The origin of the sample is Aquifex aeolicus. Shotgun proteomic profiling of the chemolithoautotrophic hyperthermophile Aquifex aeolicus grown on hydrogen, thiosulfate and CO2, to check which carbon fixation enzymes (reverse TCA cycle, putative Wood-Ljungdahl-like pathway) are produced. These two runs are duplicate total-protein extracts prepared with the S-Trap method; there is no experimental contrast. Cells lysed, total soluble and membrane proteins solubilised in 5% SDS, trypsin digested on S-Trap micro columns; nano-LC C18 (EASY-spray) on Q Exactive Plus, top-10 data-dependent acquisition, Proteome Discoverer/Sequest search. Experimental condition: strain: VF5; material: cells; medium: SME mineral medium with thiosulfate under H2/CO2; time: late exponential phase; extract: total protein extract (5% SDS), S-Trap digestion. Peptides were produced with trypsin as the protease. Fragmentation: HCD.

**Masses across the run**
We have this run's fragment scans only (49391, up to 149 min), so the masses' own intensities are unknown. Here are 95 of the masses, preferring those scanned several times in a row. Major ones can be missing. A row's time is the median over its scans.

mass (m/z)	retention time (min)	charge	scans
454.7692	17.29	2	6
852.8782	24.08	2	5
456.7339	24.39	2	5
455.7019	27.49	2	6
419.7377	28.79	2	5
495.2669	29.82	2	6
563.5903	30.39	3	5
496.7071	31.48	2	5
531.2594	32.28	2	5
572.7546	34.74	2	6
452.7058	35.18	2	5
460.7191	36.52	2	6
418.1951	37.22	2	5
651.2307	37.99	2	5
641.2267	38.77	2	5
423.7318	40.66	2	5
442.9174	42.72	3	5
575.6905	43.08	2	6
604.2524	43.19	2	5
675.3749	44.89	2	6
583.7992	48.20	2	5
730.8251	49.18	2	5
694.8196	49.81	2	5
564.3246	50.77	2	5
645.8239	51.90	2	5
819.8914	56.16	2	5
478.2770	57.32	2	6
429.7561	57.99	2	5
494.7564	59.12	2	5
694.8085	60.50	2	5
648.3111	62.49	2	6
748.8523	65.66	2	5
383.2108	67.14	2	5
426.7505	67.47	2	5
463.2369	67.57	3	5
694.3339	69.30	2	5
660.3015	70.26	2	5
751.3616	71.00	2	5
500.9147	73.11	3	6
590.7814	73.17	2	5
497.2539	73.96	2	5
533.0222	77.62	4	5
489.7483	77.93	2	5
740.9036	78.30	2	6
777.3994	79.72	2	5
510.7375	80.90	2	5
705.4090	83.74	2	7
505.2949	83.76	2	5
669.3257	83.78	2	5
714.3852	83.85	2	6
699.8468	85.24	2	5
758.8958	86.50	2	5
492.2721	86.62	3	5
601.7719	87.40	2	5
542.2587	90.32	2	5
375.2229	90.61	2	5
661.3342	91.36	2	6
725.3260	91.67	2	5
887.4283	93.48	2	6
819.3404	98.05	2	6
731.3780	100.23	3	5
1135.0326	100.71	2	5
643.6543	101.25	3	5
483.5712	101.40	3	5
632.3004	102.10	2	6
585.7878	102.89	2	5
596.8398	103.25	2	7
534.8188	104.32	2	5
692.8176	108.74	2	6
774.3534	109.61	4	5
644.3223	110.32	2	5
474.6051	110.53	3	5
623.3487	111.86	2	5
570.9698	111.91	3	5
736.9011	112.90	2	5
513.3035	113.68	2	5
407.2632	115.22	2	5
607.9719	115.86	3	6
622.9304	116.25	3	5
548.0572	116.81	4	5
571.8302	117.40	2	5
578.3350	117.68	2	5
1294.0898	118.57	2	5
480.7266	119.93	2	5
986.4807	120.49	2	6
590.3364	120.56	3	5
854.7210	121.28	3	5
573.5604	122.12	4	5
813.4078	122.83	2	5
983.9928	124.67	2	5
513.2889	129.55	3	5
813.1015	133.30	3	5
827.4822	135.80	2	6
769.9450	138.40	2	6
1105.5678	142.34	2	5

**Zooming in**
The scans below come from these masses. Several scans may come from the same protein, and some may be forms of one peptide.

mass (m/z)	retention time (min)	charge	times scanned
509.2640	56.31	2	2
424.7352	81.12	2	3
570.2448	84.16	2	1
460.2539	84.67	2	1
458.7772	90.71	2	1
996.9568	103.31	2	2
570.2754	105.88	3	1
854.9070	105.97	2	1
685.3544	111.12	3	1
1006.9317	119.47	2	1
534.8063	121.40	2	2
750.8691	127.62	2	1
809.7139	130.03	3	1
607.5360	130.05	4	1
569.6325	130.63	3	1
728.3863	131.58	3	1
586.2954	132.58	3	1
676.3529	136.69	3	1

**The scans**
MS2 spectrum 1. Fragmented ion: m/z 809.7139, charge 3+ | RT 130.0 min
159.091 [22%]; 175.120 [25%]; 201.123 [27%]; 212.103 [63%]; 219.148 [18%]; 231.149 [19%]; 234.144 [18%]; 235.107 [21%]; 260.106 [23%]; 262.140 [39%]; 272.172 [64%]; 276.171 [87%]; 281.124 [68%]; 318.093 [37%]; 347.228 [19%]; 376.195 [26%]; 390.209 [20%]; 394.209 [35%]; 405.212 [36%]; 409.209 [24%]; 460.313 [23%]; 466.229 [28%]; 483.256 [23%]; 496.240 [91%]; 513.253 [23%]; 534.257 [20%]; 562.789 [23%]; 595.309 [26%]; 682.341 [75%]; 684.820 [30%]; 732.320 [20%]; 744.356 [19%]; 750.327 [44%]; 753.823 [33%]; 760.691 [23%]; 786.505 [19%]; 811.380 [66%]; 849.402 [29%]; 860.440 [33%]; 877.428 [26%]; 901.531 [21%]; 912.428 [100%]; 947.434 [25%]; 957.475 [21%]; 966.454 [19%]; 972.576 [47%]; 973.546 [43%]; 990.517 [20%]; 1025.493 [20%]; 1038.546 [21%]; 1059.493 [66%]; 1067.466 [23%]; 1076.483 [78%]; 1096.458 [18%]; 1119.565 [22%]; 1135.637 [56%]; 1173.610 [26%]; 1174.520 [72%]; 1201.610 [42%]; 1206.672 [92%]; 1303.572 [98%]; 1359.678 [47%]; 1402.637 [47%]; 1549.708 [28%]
Ions assigned: y2 (262.140), y3 (409.209), y4 (496.240), y5 (595.309), y6 (682.341), y7 (811.380), y8 (912.428), y9 (1059.493), y10 (1174.520), y11 (1303.572), y12 (1402.637), y13 (1549.708), y16²⁺ (947.434), y18²⁺ (1076.483), y19³⁺ (760.691), b2 (276.171), b3 (405.212), b4 (534.257), b6 (750.327), b8 (1025.493), b8²⁺ (513.253), b9²⁺ (562.789), b11²⁺ (684.820), b16²⁺ (966.454), y18-H2O²⁺ (1067.466), b6-H2O (732.320), int SF (235.107)
Candidate: FKEETDKFVEDFTESVSFDK - 0.99
Source protein: Argininosuccinate lyase (argH, O67383)

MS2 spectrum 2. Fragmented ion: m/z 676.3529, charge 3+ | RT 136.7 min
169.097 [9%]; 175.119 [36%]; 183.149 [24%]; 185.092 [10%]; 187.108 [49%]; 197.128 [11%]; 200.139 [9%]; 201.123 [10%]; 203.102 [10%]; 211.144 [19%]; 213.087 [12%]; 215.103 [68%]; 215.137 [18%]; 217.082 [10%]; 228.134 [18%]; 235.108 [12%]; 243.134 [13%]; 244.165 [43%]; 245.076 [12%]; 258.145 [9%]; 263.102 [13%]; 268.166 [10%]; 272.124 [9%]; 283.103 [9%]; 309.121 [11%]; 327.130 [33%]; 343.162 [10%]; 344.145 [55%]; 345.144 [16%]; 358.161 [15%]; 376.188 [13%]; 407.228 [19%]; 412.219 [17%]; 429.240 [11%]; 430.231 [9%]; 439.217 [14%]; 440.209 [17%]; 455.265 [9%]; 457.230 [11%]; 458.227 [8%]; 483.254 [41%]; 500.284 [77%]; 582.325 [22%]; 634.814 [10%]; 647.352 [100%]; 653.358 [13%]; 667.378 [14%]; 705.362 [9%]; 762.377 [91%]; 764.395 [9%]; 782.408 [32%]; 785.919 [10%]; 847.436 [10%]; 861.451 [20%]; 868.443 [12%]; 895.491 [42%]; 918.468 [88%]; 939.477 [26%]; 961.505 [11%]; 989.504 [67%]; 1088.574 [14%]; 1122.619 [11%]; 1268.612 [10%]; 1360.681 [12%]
Ions assigned: y1 (175.119), y4 (500.284), y5 (647.352), y6 (762.377), y7 (861.451), y8 (918.468), y9 (989.504), y10 (1088.574), y14 (1360.681), y16²⁺ (785.919), b2 (215.103), b3 (344.145), b4 (457.230), b9 (868.443), b10 (939.477), y4-NH3 (483.254), b4-H2O (439.217), a2 (187.108), int LP-CO (183.149), int LP (211.144), int EL-CO (215.137), int DE-CO (217.082), int GAV (228.134), int DF-CO (235.108), int EL (243.134), int DE (245.076), int LGS (258.145), int DF (263.102), int PLG (268.166), int GVD (272.124), int AGVD (343.162), int DEL (358.161), int PLGSG (412.219)
Candidate: VDELPLGSGAVAGVDFPLDR - 0.99
Source protein: Argininosuccinate lyase (argH, O67383)

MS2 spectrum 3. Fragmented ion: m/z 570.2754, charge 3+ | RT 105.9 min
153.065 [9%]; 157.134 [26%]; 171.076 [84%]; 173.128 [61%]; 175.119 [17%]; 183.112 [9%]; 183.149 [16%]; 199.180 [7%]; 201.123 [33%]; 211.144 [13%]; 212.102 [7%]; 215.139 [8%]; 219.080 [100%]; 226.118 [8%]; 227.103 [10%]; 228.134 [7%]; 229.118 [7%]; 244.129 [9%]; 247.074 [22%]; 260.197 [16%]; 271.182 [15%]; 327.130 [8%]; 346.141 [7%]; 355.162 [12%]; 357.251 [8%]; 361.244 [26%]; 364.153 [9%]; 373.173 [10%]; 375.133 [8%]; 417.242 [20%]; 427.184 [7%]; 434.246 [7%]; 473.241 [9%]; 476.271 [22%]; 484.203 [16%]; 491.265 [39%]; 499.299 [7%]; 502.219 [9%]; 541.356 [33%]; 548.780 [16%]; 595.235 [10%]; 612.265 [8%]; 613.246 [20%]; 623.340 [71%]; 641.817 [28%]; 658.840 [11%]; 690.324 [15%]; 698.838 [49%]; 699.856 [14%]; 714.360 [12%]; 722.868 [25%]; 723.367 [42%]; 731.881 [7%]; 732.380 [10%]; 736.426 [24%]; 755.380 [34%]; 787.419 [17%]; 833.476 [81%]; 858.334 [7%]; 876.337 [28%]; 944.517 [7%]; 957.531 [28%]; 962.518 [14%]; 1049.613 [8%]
Ions assigned: y2 (260.197), y3 (361.244), y4 (476.271), y5 (623.340), y6 (736.426), y7 (833.476), y7²⁺ (417.242), y8 (962.518), y12²⁺ (731.881), b2 (247.074), b3 (375.133), b7 (876.337), y8-H2O (944.517), y11-H2O²⁺ (658.840), y12-H2O²⁺ (722.868), y12-NH3²⁺ (723.367), b7-H2O (858.334), a2 (219.080), int PL-CO (183.149), int PL (211.144), int TL (215.139), int EP (227.103), int DK (244.129), int FDT-H2O (346.141), int EDK-H2O (355.162), int FDT (364.153), int EDK (373.173), int PLFD (473.241), y12²⁺ iso1 (732.380)
Candidate: DMQEDKEPLFDTLK - 0.99
Source protein: Argininosuccinate lyase (argH, O67383)

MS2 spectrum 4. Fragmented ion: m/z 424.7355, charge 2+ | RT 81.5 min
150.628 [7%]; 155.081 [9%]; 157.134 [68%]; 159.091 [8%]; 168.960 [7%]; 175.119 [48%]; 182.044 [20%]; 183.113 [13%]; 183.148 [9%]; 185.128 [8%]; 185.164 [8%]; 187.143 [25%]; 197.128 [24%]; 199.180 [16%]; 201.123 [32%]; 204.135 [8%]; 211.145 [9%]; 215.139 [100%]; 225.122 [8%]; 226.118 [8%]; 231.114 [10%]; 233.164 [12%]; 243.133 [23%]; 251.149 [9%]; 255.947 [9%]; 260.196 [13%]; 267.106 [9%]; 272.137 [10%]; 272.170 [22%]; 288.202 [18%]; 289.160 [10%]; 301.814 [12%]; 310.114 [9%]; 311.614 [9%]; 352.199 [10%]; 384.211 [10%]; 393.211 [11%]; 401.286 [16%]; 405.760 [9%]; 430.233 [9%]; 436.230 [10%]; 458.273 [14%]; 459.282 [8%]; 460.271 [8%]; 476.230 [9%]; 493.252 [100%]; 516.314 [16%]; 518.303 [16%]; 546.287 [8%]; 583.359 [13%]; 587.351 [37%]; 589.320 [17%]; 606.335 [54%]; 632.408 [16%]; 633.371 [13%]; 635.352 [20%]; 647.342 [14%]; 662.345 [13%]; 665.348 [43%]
Ions assigned: y1 (175.119), y2 (289.160), y3 (436.230), y4 (493.252), y5 (606.335), b2 (243.133), y2-NH3 (272.137), y4-NH3 (476.230), b2-H2O (225.122), a2 (215.139)
Candidate: ELLGFNR - 0.99
Source protein: Argininosuccinate lyase (argH, O67383)

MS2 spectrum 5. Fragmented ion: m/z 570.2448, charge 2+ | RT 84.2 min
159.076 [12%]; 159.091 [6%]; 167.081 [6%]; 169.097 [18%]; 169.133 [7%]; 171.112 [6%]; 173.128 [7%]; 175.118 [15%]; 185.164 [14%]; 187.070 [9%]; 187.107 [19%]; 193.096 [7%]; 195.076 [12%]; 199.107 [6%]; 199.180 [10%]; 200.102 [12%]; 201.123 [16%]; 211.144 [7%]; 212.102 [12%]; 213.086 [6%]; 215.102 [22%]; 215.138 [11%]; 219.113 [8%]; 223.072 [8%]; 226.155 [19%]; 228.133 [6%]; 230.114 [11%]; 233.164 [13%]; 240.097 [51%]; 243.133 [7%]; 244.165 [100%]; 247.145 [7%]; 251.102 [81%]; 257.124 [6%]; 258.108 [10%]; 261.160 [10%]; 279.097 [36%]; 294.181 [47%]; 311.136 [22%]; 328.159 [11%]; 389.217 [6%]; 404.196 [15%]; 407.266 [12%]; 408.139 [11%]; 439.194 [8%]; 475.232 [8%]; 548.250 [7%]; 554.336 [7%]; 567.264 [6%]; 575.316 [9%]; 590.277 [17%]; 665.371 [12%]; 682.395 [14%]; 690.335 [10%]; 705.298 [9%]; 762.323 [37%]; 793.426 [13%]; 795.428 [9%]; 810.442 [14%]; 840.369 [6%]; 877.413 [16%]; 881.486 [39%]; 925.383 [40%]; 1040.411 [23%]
Ions assigned: y2 (244.165), y3 (404.196), y4 (590.277), y5 (705.298), y6 (762.323), y7 (925.383), y8 (1040.411), b2 (215.102), y2-H2O (226.155), a2 (187.107), imm(W) (159.091)
Candidate: VDYGDWC[Carbamidomethyl]PK - 0.99
Source protein: Uncharacterized protein aq_914 (aq_914, O67059)

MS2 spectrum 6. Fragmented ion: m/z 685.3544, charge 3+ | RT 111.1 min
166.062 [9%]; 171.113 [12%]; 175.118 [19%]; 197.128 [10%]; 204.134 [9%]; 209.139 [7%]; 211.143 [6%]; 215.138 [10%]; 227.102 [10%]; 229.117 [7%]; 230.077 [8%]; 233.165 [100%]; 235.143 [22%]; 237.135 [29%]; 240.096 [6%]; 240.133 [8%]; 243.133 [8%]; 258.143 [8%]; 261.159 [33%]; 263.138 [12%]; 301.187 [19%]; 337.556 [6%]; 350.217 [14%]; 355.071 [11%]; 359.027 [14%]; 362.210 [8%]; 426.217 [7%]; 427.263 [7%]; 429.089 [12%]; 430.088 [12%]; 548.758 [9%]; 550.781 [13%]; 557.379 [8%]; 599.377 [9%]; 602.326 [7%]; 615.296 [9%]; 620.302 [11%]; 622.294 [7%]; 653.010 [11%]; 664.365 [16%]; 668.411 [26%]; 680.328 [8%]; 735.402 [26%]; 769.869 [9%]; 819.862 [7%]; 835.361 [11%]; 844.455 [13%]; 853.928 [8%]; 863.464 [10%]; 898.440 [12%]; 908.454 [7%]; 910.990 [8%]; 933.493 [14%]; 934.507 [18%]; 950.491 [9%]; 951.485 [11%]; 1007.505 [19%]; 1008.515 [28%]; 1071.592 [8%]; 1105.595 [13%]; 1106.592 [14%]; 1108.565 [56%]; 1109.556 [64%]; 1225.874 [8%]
Ions assigned: y1 (175.118), y7 (844.455), y9 (1071.592), y15²⁺ (898.440), b2 (258.143), b5 (615.296), b7²⁺ (426.217), b9²⁺ (548.758), b13²⁺ (769.869), b2-H2O (240.133)
Candidate: KELEDVHMNIEAELINR as its M+1 isotope - 0.70
Source protein: Argininosuccinate lyase (argH, O67383), if the peptide is right

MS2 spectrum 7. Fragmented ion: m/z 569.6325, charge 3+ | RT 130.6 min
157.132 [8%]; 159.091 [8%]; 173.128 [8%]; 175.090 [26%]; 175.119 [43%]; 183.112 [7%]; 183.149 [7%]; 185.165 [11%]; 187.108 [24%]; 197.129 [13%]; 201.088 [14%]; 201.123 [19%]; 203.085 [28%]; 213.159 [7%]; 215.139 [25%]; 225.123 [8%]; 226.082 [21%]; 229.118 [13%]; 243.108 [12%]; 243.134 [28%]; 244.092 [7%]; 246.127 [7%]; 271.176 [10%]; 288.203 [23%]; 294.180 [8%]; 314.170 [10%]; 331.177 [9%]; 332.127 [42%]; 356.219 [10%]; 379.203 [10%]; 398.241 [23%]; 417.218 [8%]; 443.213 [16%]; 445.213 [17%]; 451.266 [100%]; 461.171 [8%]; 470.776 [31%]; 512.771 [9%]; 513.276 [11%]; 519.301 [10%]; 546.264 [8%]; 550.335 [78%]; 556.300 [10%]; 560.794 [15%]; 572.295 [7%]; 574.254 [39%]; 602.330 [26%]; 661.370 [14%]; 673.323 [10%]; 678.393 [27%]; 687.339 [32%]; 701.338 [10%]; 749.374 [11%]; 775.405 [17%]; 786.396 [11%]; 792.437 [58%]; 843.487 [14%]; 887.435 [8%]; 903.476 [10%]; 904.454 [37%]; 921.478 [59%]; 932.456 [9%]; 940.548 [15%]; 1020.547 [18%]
Ions assigned: y1 (175.119), y2 (288.203), y3 (451.266), y4 (550.335), y5 (678.393), y6 (792.437), y7 (921.478), y8 (1020.547), b2 (203.085), b3 (332.127), b4 (445.213), b5 (574.254), b6 (687.339), y2-NH3 (271.176), y5-NH3 (661.370), y6-NH3 (775.405), y7-H2O (903.476), y7-NH3 (904.454), a2 (175.090), a4 (417.218), int LV-CO (185.165), int AE (201.088), int VE-CO (201.123), int LV (213.159), int EI-CO (215.139), int EI-H2O (225.123), int EN-H2O (226.082), int VE (229.118), int NQ (243.108), int EI (243.134), int EN (244.092), int AEI (314.170), int IEL (356.219), int AEIE (443.213)
Candidate: MAEIELVENQVYLR - 0.99
Source protein: Uncharacterized protein aq_914 (aq_914, O67059)

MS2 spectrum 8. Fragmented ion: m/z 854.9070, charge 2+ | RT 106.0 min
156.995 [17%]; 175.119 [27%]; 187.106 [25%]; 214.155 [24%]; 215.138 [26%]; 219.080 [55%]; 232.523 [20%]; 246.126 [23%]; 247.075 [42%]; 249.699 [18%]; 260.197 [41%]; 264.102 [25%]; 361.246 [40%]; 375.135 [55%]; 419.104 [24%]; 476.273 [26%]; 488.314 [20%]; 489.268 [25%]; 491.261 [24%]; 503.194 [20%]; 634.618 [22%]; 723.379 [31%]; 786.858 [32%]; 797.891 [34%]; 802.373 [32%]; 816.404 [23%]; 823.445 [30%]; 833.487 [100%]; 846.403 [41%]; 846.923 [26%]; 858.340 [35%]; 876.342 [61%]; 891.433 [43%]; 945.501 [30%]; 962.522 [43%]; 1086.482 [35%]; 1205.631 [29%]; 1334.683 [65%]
The same neutral mass as scan 3, at another charge and at about the same time. Shared peaks include that scan's b2, b3, b7, y2, y3, y4, y7 and y8.
Ions assigned: y2 (260.197), y3 (361.246), y4 (476.273), y7 (833.487), y8 (962.522), y10 (1205.631), y11 (1334.683), b2 (247.075), b3 (375.135), b7 (876.342), b9 (1086.482), y8-NH3 (945.501), b7-H2O (858.340), a2 (219.080), p-NH3²⁺ (846.403), int TL (215.138)
Candidate: DMQEDKEPLFDTLK - 0.99
Source protein: Argininosuccinate lyase (argH, O67383)

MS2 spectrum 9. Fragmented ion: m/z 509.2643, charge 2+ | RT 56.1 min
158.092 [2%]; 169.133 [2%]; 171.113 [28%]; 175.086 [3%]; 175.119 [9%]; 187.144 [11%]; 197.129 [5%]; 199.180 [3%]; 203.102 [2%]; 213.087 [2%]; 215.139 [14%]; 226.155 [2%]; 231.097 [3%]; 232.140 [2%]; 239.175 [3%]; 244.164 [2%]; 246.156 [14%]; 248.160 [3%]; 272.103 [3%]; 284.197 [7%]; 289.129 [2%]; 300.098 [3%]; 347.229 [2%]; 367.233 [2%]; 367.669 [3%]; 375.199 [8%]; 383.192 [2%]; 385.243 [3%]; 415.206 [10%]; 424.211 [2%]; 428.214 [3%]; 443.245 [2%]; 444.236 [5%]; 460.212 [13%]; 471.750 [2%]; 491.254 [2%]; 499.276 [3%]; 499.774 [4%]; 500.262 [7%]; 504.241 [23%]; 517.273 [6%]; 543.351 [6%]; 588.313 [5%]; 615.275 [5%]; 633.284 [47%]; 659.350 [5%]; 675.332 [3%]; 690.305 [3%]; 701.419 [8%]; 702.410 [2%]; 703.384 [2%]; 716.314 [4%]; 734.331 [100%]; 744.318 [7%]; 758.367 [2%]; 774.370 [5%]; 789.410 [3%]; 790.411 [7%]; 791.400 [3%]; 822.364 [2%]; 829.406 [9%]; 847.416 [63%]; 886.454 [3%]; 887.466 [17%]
Ions assigned: y1 (175.119), y2 (246.156), y3 (375.199), y4 (504.241), y5 (633.284), y6 (734.331), y6²⁺ (367.669), y7 (847.416), y7²⁺ (424.211), b2 (171.113), b3 (284.197), b4 (385.243), y1-NH3 (158.092), y5-H2O (615.275), y7-H2O (829.406), y7-H2O²⁺ (415.206), y8-H2O²⁺ (471.750), b4-H2O (367.233), p-H2O²⁺ (500.262), int LT-CO (187.144), int LT-H2O (197.129), int TE-CO (203.102), int TE-H2O (213.087), int LT (215.139), int TE (231.097)
Candidate: GILTEEEAR - 0.99
Source protein: Argininosuccinate lyase (argH, O67383)

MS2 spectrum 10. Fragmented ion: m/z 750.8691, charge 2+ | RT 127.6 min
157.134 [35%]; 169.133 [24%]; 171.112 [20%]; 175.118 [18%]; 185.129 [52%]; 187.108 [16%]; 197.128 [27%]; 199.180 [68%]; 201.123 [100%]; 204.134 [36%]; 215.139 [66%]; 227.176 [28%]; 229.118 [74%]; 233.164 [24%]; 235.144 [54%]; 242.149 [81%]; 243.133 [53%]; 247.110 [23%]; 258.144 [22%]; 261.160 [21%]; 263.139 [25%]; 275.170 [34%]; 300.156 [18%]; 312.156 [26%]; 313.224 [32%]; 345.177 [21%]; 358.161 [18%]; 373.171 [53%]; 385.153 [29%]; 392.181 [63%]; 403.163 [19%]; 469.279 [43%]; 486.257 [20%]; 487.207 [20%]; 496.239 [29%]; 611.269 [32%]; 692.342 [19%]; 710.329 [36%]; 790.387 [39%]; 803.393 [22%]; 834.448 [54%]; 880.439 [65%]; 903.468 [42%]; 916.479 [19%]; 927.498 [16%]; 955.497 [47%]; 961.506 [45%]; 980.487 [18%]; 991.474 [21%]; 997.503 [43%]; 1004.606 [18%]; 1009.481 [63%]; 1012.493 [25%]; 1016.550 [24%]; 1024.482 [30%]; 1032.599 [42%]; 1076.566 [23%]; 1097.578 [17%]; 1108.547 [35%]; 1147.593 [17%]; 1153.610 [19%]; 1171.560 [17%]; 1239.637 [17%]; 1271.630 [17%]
Ions assigned: y2 (204.134), y4 (496.239), y5 (611.269), y6 (710.329), y8 (880.439), y9 (1009.481), y10 (1108.547), b2 (229.118), b3 (392.181), b7 (790.387), y2-NH3 (187.108), y9-H2O (991.474), a2 (201.123), int EGI (300.156)
Candidate: DIYVEGIVDYEGK as its M+1 isotope - 0.99
Source protein: Uncharacterized protein aq_914 (aq_914, O67059)

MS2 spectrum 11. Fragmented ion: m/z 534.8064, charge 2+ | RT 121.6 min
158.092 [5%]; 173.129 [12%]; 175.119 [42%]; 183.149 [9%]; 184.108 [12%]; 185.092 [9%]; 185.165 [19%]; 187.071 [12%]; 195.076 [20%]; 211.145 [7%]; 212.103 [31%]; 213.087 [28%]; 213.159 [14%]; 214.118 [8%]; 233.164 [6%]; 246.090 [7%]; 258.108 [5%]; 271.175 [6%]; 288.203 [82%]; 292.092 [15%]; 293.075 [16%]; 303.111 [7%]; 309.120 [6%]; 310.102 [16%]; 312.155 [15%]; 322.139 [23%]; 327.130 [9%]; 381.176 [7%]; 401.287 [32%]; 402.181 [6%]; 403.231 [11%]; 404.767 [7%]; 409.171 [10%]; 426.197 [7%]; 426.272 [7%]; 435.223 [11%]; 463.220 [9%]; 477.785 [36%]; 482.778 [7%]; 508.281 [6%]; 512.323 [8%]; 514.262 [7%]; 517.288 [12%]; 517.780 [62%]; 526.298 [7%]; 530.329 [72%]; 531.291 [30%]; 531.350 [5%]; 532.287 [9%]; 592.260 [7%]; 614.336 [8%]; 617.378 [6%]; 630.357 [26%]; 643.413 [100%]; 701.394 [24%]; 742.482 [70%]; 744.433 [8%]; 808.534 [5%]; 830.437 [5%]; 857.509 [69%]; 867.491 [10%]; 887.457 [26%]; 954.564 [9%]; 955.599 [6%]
Ions assigned: y1 (175.119), y2 (288.203), y3 (401.287), y4 (530.329), y5 (643.413), y6 (742.482), y7 (857.509), y8 (954.564), y8²⁺ (477.785), b2 (212.103), b3 (327.130), b4 (426.197), y1-NH3 (158.092), y2-NH3 (271.175), y4-H2O (512.323), b2-NH3 (195.076), b3-H2O (309.120), b3-NH3 (310.102), b4-NH3 (409.171), a2 (184.108), p-NH3²⁺ (526.298), int PD-CO (185.092), int PD (213.087), int PDV (312.155)
Candidate: NPDVLELIR - 0.99
Source protein: Argininosuccinate lyase (argH, O67383)
Probable co-eluting peptide: IVVNMGVGEAVQDIR, charge 3, m/z 533.96; its peaks: b2 (213.159), y3 (403.231), b4 (426.272), y4 (531.291), b6 (614.336), y5 (630.357), y6 (701.394), y7 (830.437), y8 (887.457)

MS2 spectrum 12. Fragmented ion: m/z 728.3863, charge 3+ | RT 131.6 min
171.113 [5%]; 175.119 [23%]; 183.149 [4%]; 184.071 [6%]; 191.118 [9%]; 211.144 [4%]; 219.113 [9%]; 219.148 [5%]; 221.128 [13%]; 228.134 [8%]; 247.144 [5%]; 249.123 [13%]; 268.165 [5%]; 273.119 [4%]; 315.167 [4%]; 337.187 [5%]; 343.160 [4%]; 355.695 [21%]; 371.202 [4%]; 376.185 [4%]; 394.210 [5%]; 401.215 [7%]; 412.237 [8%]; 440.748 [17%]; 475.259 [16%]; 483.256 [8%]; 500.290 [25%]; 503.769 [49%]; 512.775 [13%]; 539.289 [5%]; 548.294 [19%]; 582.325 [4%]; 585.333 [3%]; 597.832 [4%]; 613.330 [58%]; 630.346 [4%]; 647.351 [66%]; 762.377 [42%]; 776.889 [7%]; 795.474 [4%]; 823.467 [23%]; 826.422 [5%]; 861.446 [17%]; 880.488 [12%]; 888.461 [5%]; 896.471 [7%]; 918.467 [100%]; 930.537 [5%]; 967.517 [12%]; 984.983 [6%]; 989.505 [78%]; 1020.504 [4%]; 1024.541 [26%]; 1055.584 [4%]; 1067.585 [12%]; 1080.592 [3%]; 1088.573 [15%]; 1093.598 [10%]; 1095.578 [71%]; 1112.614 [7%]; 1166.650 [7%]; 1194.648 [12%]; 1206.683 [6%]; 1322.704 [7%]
Relative to scan 2, this peptide measures about 156.10 Da heavier. The peaks in common include that scan's y1, y5, y6, y7, y8, y9 and y10. Moved by the same mass: scan 2's b2 to 371.202 (b3 here), b4 to 613.330 (b5 here), b9 to 1024.541 (b10 here), b10 to 1095.578 (b11 here).
Ions assigned: y1 (175.119), y5 (647.351), y6 (762.377), y7 (861.446), y8 (918.467), y9 (989.505), y10 (1088.573), b3 (371.202), b5 (613.330), b6²⁺ (355.695), b7 (823.467), b7²⁺ (412.237), b8 (880.488), b8²⁺ (440.748), b9 (967.517), b10 (1024.541), b10²⁺ (512.775), b11 (1095.578), b11²⁺ (548.294), b12 (1194.648), b12²⁺ (597.832), b14 (1322.704), y2-NH3 (273.119), y4-NH3 (483.256), b9-H2O²⁺ (475.259), b10-H2O²⁺ (503.769), b11-H2O²⁺ (539.289), a5 (585.333), a7 (795.474), a11 (1067.585), a12 (1166.650), int LG (171.113), int LP-CO (183.149), int LP (211.144), int GAV (228.134), int PLG (268.165), int LGSG (315.167), int AGVD (343.160)
Candidate: RVDELPLGSGAVAGVDFPLDR - 0.99
Source protein: Argininosuccinate lyase (argH, O67383)

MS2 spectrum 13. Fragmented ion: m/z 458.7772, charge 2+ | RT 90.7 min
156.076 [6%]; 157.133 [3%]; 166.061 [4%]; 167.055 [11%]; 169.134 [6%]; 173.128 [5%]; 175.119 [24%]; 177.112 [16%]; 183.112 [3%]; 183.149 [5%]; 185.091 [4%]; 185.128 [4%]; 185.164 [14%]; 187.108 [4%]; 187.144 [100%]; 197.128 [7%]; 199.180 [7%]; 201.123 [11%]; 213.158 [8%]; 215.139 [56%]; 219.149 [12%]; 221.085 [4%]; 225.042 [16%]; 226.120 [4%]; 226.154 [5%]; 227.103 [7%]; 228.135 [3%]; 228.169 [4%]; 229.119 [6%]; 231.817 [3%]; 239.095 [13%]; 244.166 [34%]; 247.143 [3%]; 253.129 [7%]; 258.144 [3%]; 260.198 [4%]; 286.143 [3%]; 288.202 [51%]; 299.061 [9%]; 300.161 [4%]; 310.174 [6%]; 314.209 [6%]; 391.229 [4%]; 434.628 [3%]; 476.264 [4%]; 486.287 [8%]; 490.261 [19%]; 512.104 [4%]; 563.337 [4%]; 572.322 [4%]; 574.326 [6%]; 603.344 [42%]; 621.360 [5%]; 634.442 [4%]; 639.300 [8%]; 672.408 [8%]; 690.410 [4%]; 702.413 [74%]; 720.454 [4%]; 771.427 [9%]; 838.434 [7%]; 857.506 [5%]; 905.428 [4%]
Ions assigned: y1 (175.119), y2 (288.202), y4 (490.261), y5 (603.344), y6 (702.413), b2 (215.139), b3 (314.209), b2-H2O (197.128), a2 (187.144), int LS-CO (173.128), int LS-H2O (183.112), int LV-CO (185.164), int LS (201.123), int LV (213.158), int DL (229.119)
Candidate: TLVLSDLR - 0.98
Source protein: Argininosuccinate lyase (argH, O67383)

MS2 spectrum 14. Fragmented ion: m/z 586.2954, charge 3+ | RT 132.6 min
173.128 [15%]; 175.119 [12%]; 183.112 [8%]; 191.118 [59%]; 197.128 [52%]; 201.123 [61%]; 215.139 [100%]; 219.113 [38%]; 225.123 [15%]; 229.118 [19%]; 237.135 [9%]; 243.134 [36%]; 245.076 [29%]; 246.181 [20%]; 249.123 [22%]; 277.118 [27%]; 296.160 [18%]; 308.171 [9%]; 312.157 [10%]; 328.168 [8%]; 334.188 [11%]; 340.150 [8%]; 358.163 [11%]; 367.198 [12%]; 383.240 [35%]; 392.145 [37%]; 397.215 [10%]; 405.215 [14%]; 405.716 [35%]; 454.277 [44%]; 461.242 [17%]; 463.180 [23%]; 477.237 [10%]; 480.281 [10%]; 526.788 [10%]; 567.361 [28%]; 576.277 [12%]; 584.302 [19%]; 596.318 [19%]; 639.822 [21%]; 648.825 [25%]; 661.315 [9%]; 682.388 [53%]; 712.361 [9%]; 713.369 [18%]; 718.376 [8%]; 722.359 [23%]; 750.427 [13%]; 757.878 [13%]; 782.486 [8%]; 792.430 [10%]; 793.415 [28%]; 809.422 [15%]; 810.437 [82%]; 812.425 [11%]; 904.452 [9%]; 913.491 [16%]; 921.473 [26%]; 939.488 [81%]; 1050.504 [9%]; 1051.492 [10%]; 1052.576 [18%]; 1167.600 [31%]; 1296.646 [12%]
Ions assigned: y2 (246.181), y3 (383.240), y4 (454.277), y5 (567.361), y6 (682.388), y8 (939.488), y9 (1052.576), y9²⁺ (526.788), y10 (1167.600), y10²⁺ (584.302), y11 (1296.646), y11²⁺ (648.825), y12²⁺ (722.359), y13²⁺ (757.878), b2 (243.134), b4 (461.242), y7-H2O (792.430), y7-NH3 (793.415), y7-NH3²⁺ (397.215), y8-H2O (921.473), y11-H2O²⁺ (639.822), b2-H2O (225.123), b3-H2O (296.160), a2 (215.139), int AF-CO (191.118), int DI-CO (201.123), int AF (219.113), int DI (229.118), int HV (237.135), int ED (245.076), int FE-CO (249.123), int FE (277.118), int AHV (308.171), int EDI-H2O (340.150), int EDI (358.163), int FED (392.145), int AFED (463.180)
Candidate: ELAFEDIEQDIAHVK - 0.99
Source protein: Argininosuccinate lyase (argH, O67383)

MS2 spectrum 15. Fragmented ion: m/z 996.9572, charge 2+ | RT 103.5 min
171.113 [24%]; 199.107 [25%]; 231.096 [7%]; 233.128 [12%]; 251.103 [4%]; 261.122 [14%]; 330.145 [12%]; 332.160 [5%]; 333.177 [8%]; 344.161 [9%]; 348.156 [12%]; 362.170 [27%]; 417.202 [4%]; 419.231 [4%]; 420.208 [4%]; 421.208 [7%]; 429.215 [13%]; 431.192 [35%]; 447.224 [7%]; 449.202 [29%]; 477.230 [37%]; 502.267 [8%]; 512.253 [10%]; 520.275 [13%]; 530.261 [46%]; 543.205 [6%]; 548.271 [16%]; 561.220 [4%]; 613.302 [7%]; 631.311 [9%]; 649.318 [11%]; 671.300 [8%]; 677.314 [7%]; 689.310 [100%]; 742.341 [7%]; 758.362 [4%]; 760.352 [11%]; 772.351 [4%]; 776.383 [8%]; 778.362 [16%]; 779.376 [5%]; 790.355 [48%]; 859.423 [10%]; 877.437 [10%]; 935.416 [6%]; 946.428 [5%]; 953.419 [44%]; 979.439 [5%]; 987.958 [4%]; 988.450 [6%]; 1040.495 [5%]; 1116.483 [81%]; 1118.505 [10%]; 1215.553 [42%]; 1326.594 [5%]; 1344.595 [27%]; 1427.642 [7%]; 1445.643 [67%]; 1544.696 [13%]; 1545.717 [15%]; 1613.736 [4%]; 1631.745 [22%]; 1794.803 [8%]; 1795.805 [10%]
Ions assigned: y3 (333.177), y4 (420.208), y5 (477.230), y7 (689.310), y8 (790.355), y9 (953.419), y10 (1116.483), y11 (1215.553), y12 (1344.595), y13 (1445.643), y15 (1631.745), y16 (1794.803), y17²⁺ (946.428), b2 (199.107), b3 (362.170), b4 (449.202), b5 (548.271), b6 (649.318), b7 (778.362), b8 (877.437), b9 (1040.495), y7-H2O (671.300), y8-H2O (772.351), y9-H2O (935.416), y12-H2O (1326.594), y13-H2O (1427.642), y15-H2O (1613.736), b3-H2O (344.161), b4-H2O (431.192), b5-H2O (530.261), b6-H2O (631.311), b7-H2O (760.352), b8-H2O (859.423), a2 (171.113), a4 (421.208), a5 (520.275), p-H2O²⁺ (987.958), p-NH3²⁺ (988.450), int TE (231.096), int PY-CO (233.128), int YS (251.103), int PY (261.122), int PYS-H2O (330.145), int PYS (348.156), int PYSV (447.224), int PDGSGE (543.205), int PYSVTE (677.314), y16 iso1 (1795.805)
Candidate: TPYSVTEVYYTPDGSGEK - 0.99
Source protein: Uncharacterized protein aq_914 (aq_914, O67059)

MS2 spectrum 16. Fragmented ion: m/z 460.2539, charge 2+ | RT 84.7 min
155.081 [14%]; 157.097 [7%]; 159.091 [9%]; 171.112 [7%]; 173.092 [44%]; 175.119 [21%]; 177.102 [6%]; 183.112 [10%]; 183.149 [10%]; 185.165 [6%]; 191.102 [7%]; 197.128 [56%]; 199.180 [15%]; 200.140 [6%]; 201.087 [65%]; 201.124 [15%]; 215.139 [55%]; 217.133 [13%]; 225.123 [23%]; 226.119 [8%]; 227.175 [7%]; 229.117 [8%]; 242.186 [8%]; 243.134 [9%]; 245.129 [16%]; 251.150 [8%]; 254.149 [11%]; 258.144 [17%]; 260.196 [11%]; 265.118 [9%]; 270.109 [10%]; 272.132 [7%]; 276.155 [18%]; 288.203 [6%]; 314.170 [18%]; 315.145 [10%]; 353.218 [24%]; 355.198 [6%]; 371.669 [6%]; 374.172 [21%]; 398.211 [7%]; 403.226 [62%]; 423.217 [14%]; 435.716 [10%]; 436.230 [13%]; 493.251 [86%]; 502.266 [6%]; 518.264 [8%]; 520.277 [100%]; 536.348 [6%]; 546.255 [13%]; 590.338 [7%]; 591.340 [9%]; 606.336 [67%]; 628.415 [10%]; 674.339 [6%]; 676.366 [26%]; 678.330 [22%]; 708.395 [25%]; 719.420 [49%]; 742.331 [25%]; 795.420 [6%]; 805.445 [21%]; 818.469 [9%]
Compared with scan 4, the neutral mass is about 71.04 Da heavier. Recurring here: scan 4's y1, y3, y4 and y5. Moved by the same mass: scan 4's b2 to 314.170 (b3 here).
Ions assigned: y1 (175.119), y3 (436.230), y4 (493.251), y5 (606.336), y6 (719.420), b2 (201.087), b3 (314.170), y2-NH3 (272.132), a2 (173.092)
Candidate: AELLGFNR - 0.99
Source protein: Argininosuccinate lyase (argH, O67383)

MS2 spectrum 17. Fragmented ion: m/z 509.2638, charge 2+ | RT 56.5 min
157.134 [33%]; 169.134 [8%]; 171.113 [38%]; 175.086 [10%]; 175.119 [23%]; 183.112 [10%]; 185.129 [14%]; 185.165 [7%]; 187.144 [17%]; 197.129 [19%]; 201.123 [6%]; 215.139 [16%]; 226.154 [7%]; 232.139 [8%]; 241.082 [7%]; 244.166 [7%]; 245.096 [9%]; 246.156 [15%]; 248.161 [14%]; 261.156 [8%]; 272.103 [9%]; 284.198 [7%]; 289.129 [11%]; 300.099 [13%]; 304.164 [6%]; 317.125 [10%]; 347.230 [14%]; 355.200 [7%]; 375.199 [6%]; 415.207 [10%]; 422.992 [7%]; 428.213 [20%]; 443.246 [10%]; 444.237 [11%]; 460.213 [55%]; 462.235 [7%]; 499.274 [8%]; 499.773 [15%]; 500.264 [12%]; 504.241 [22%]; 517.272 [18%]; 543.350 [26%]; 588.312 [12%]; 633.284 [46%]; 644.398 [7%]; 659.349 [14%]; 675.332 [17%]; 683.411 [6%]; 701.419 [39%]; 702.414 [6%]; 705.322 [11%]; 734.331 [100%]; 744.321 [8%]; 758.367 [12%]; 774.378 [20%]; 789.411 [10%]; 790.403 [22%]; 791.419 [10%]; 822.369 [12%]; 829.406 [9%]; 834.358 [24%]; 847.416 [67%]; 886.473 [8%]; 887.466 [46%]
Same precursor as scan 9 and at about the same time. The peaks in common include that scan's b3, y1, y2, y3, y4, y5, y6 and y7.
Ions assigned: y1 (175.119), y2 (246.156), y3 (375.199), y4 (504.241), y5 (633.284), y6 (734.331), y7 (847.416), b2 (171.113), b3 (284.198), y7-H2O (829.406), y7-H2O²⁺ (415.207), p-H2O²⁺ (500.264)
Candidate: GILTEEEAR - 0.99
Source protein: Argininosuccinate lyase (argH, O67383)

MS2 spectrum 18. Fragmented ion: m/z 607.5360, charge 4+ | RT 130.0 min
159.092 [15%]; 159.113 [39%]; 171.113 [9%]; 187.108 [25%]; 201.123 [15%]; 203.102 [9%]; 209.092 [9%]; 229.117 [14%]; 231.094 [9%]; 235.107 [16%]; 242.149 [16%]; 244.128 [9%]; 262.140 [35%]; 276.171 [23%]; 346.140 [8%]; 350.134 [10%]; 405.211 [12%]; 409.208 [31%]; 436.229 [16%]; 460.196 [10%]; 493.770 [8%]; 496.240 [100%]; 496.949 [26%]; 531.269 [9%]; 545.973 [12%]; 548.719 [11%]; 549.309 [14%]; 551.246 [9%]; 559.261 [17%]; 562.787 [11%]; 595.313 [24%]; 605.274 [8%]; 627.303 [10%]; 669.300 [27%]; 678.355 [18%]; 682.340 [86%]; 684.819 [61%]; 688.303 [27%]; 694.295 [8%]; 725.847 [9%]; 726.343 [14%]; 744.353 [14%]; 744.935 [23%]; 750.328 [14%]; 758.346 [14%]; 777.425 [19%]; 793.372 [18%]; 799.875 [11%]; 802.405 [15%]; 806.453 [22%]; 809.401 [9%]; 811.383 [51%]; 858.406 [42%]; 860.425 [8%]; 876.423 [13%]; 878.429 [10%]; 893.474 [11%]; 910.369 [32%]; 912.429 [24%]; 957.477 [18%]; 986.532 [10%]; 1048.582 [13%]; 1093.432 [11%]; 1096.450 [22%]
The same neutral mass as scan 1, at another charge and at about the same time. Shared peaks include scan 1's b11²⁺, y2, y3, y4, y5, y6, y7 and y8.
Ions assigned: y2 (262.140), y3 (409.208), y4 (496.240), y5 (595.313), y6 (682.340), y7 (811.383), y8 (912.429), b2 (276.171), b3 (405.211), b6 (750.328), b7 (878.429), b9²⁺ (562.787), b10²⁺ (627.303), b11²⁺ (684.819), b12²⁺ (758.346), y2-H2O (244.128), y7-H2O (793.372), b7-H2O (860.425), b13-H2O²⁺ (799.875), int SV-CO (159.113), int SV (187.108), int VE-CO (201.123), int VE (229.117), int SF (235.107), int SFD (350.134)
Candidate: FKEETDKFVEDFTESVSFDK - 0.99
Source protein: Argininosuccinate lyase (argH, O67383)

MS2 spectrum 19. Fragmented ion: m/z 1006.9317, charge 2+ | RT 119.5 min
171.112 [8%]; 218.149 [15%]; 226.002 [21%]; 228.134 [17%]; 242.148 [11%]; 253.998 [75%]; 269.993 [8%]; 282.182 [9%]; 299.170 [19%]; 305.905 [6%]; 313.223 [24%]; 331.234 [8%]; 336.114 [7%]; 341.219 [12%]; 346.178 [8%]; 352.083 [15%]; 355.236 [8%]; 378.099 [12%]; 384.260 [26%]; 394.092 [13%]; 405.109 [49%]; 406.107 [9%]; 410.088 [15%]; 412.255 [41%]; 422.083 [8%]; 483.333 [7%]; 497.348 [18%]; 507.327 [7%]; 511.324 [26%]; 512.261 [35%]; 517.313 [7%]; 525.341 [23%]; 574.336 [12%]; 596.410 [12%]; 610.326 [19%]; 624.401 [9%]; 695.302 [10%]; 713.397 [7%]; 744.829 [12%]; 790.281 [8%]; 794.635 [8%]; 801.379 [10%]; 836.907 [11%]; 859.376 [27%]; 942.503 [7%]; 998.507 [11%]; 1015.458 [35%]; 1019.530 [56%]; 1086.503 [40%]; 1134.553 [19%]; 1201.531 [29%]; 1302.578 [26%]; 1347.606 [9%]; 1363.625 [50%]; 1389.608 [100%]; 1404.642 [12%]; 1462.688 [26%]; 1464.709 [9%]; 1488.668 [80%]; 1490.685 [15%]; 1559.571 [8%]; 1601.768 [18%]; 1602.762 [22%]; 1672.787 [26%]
Ions assigned: no ion series assigned
Candidate: unassigned
Several fragments fit a peptide of similar m/z: GLGIAIVSTDAGVMTDHEAR, charge 2, m/z 1007.01; its peaks: b2 (171.112), b3 (228.134), b4 (341.219), b5 (412.255), y4 (512.261), b6 (525.341), y7 (859.376), y9 (1015.458), y10 (1086.503), y11 (1201.531), y12 (1302.578), y13 (1389.608), y14 (1488.668), y15 (1601.768), y16 (1672.787)

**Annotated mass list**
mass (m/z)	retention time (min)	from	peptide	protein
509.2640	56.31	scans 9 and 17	GILTEEEAR	argH
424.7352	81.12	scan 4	ELLGFNR	argH
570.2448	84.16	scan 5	VDYGDWC[Carbamidomethyl]PK	aq_914
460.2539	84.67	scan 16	AELLGFNR	argH
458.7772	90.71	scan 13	TLVLSDLR	argH
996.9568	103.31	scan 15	TPYSVTEVYYTPDGSGEK	aq_914
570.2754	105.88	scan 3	DMQEDKEPLFDTLK	argH
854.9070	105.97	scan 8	DMQEDKEPLFDTLK	argH
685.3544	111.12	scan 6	KELEDVHMNIEAELINR as its M+1 isotope (uncertain)	argH, if the peptide is right
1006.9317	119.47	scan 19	unlabelled	-
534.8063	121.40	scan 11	NPDVLELIR	argH
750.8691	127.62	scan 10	DIYVEGIVDYEGK as its M+1 isotope	aq_914
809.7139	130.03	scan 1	FKEETDKFVEDFTESVSFDK	argH
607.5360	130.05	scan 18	FKEETDKFVEDFTESVSFDK	argH
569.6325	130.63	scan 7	MAEIELVENQVYLR	aq_914
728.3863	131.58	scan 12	RVDELPLGSGAVAGVDFPLDR	argH
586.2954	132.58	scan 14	ELAFEDIEQDIAHVK	argH
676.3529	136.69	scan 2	VDELPLGSGAVAGVDFPLDR	argH

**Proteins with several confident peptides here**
- Scans 1, 2, 3, 4, 8, 9, 11, 12, 13, 14, 16, 17 and 18: 10 peptides of Argininosuccinate lyase (argH, O67383). These scans cover residues 9-43, 49-57, 189-209, 213-220, 285-293, 320-333 and 343-350 of its 457 residues. Scan 6 may belong here too.
- Scans 5, 7, 10 and 15: 4 peptides of Uncharacterized protein aq_914 (aq_914, O67059). These scans cover residues 24-32, 39-51, 60-77 and 87-100 of its 118 residues.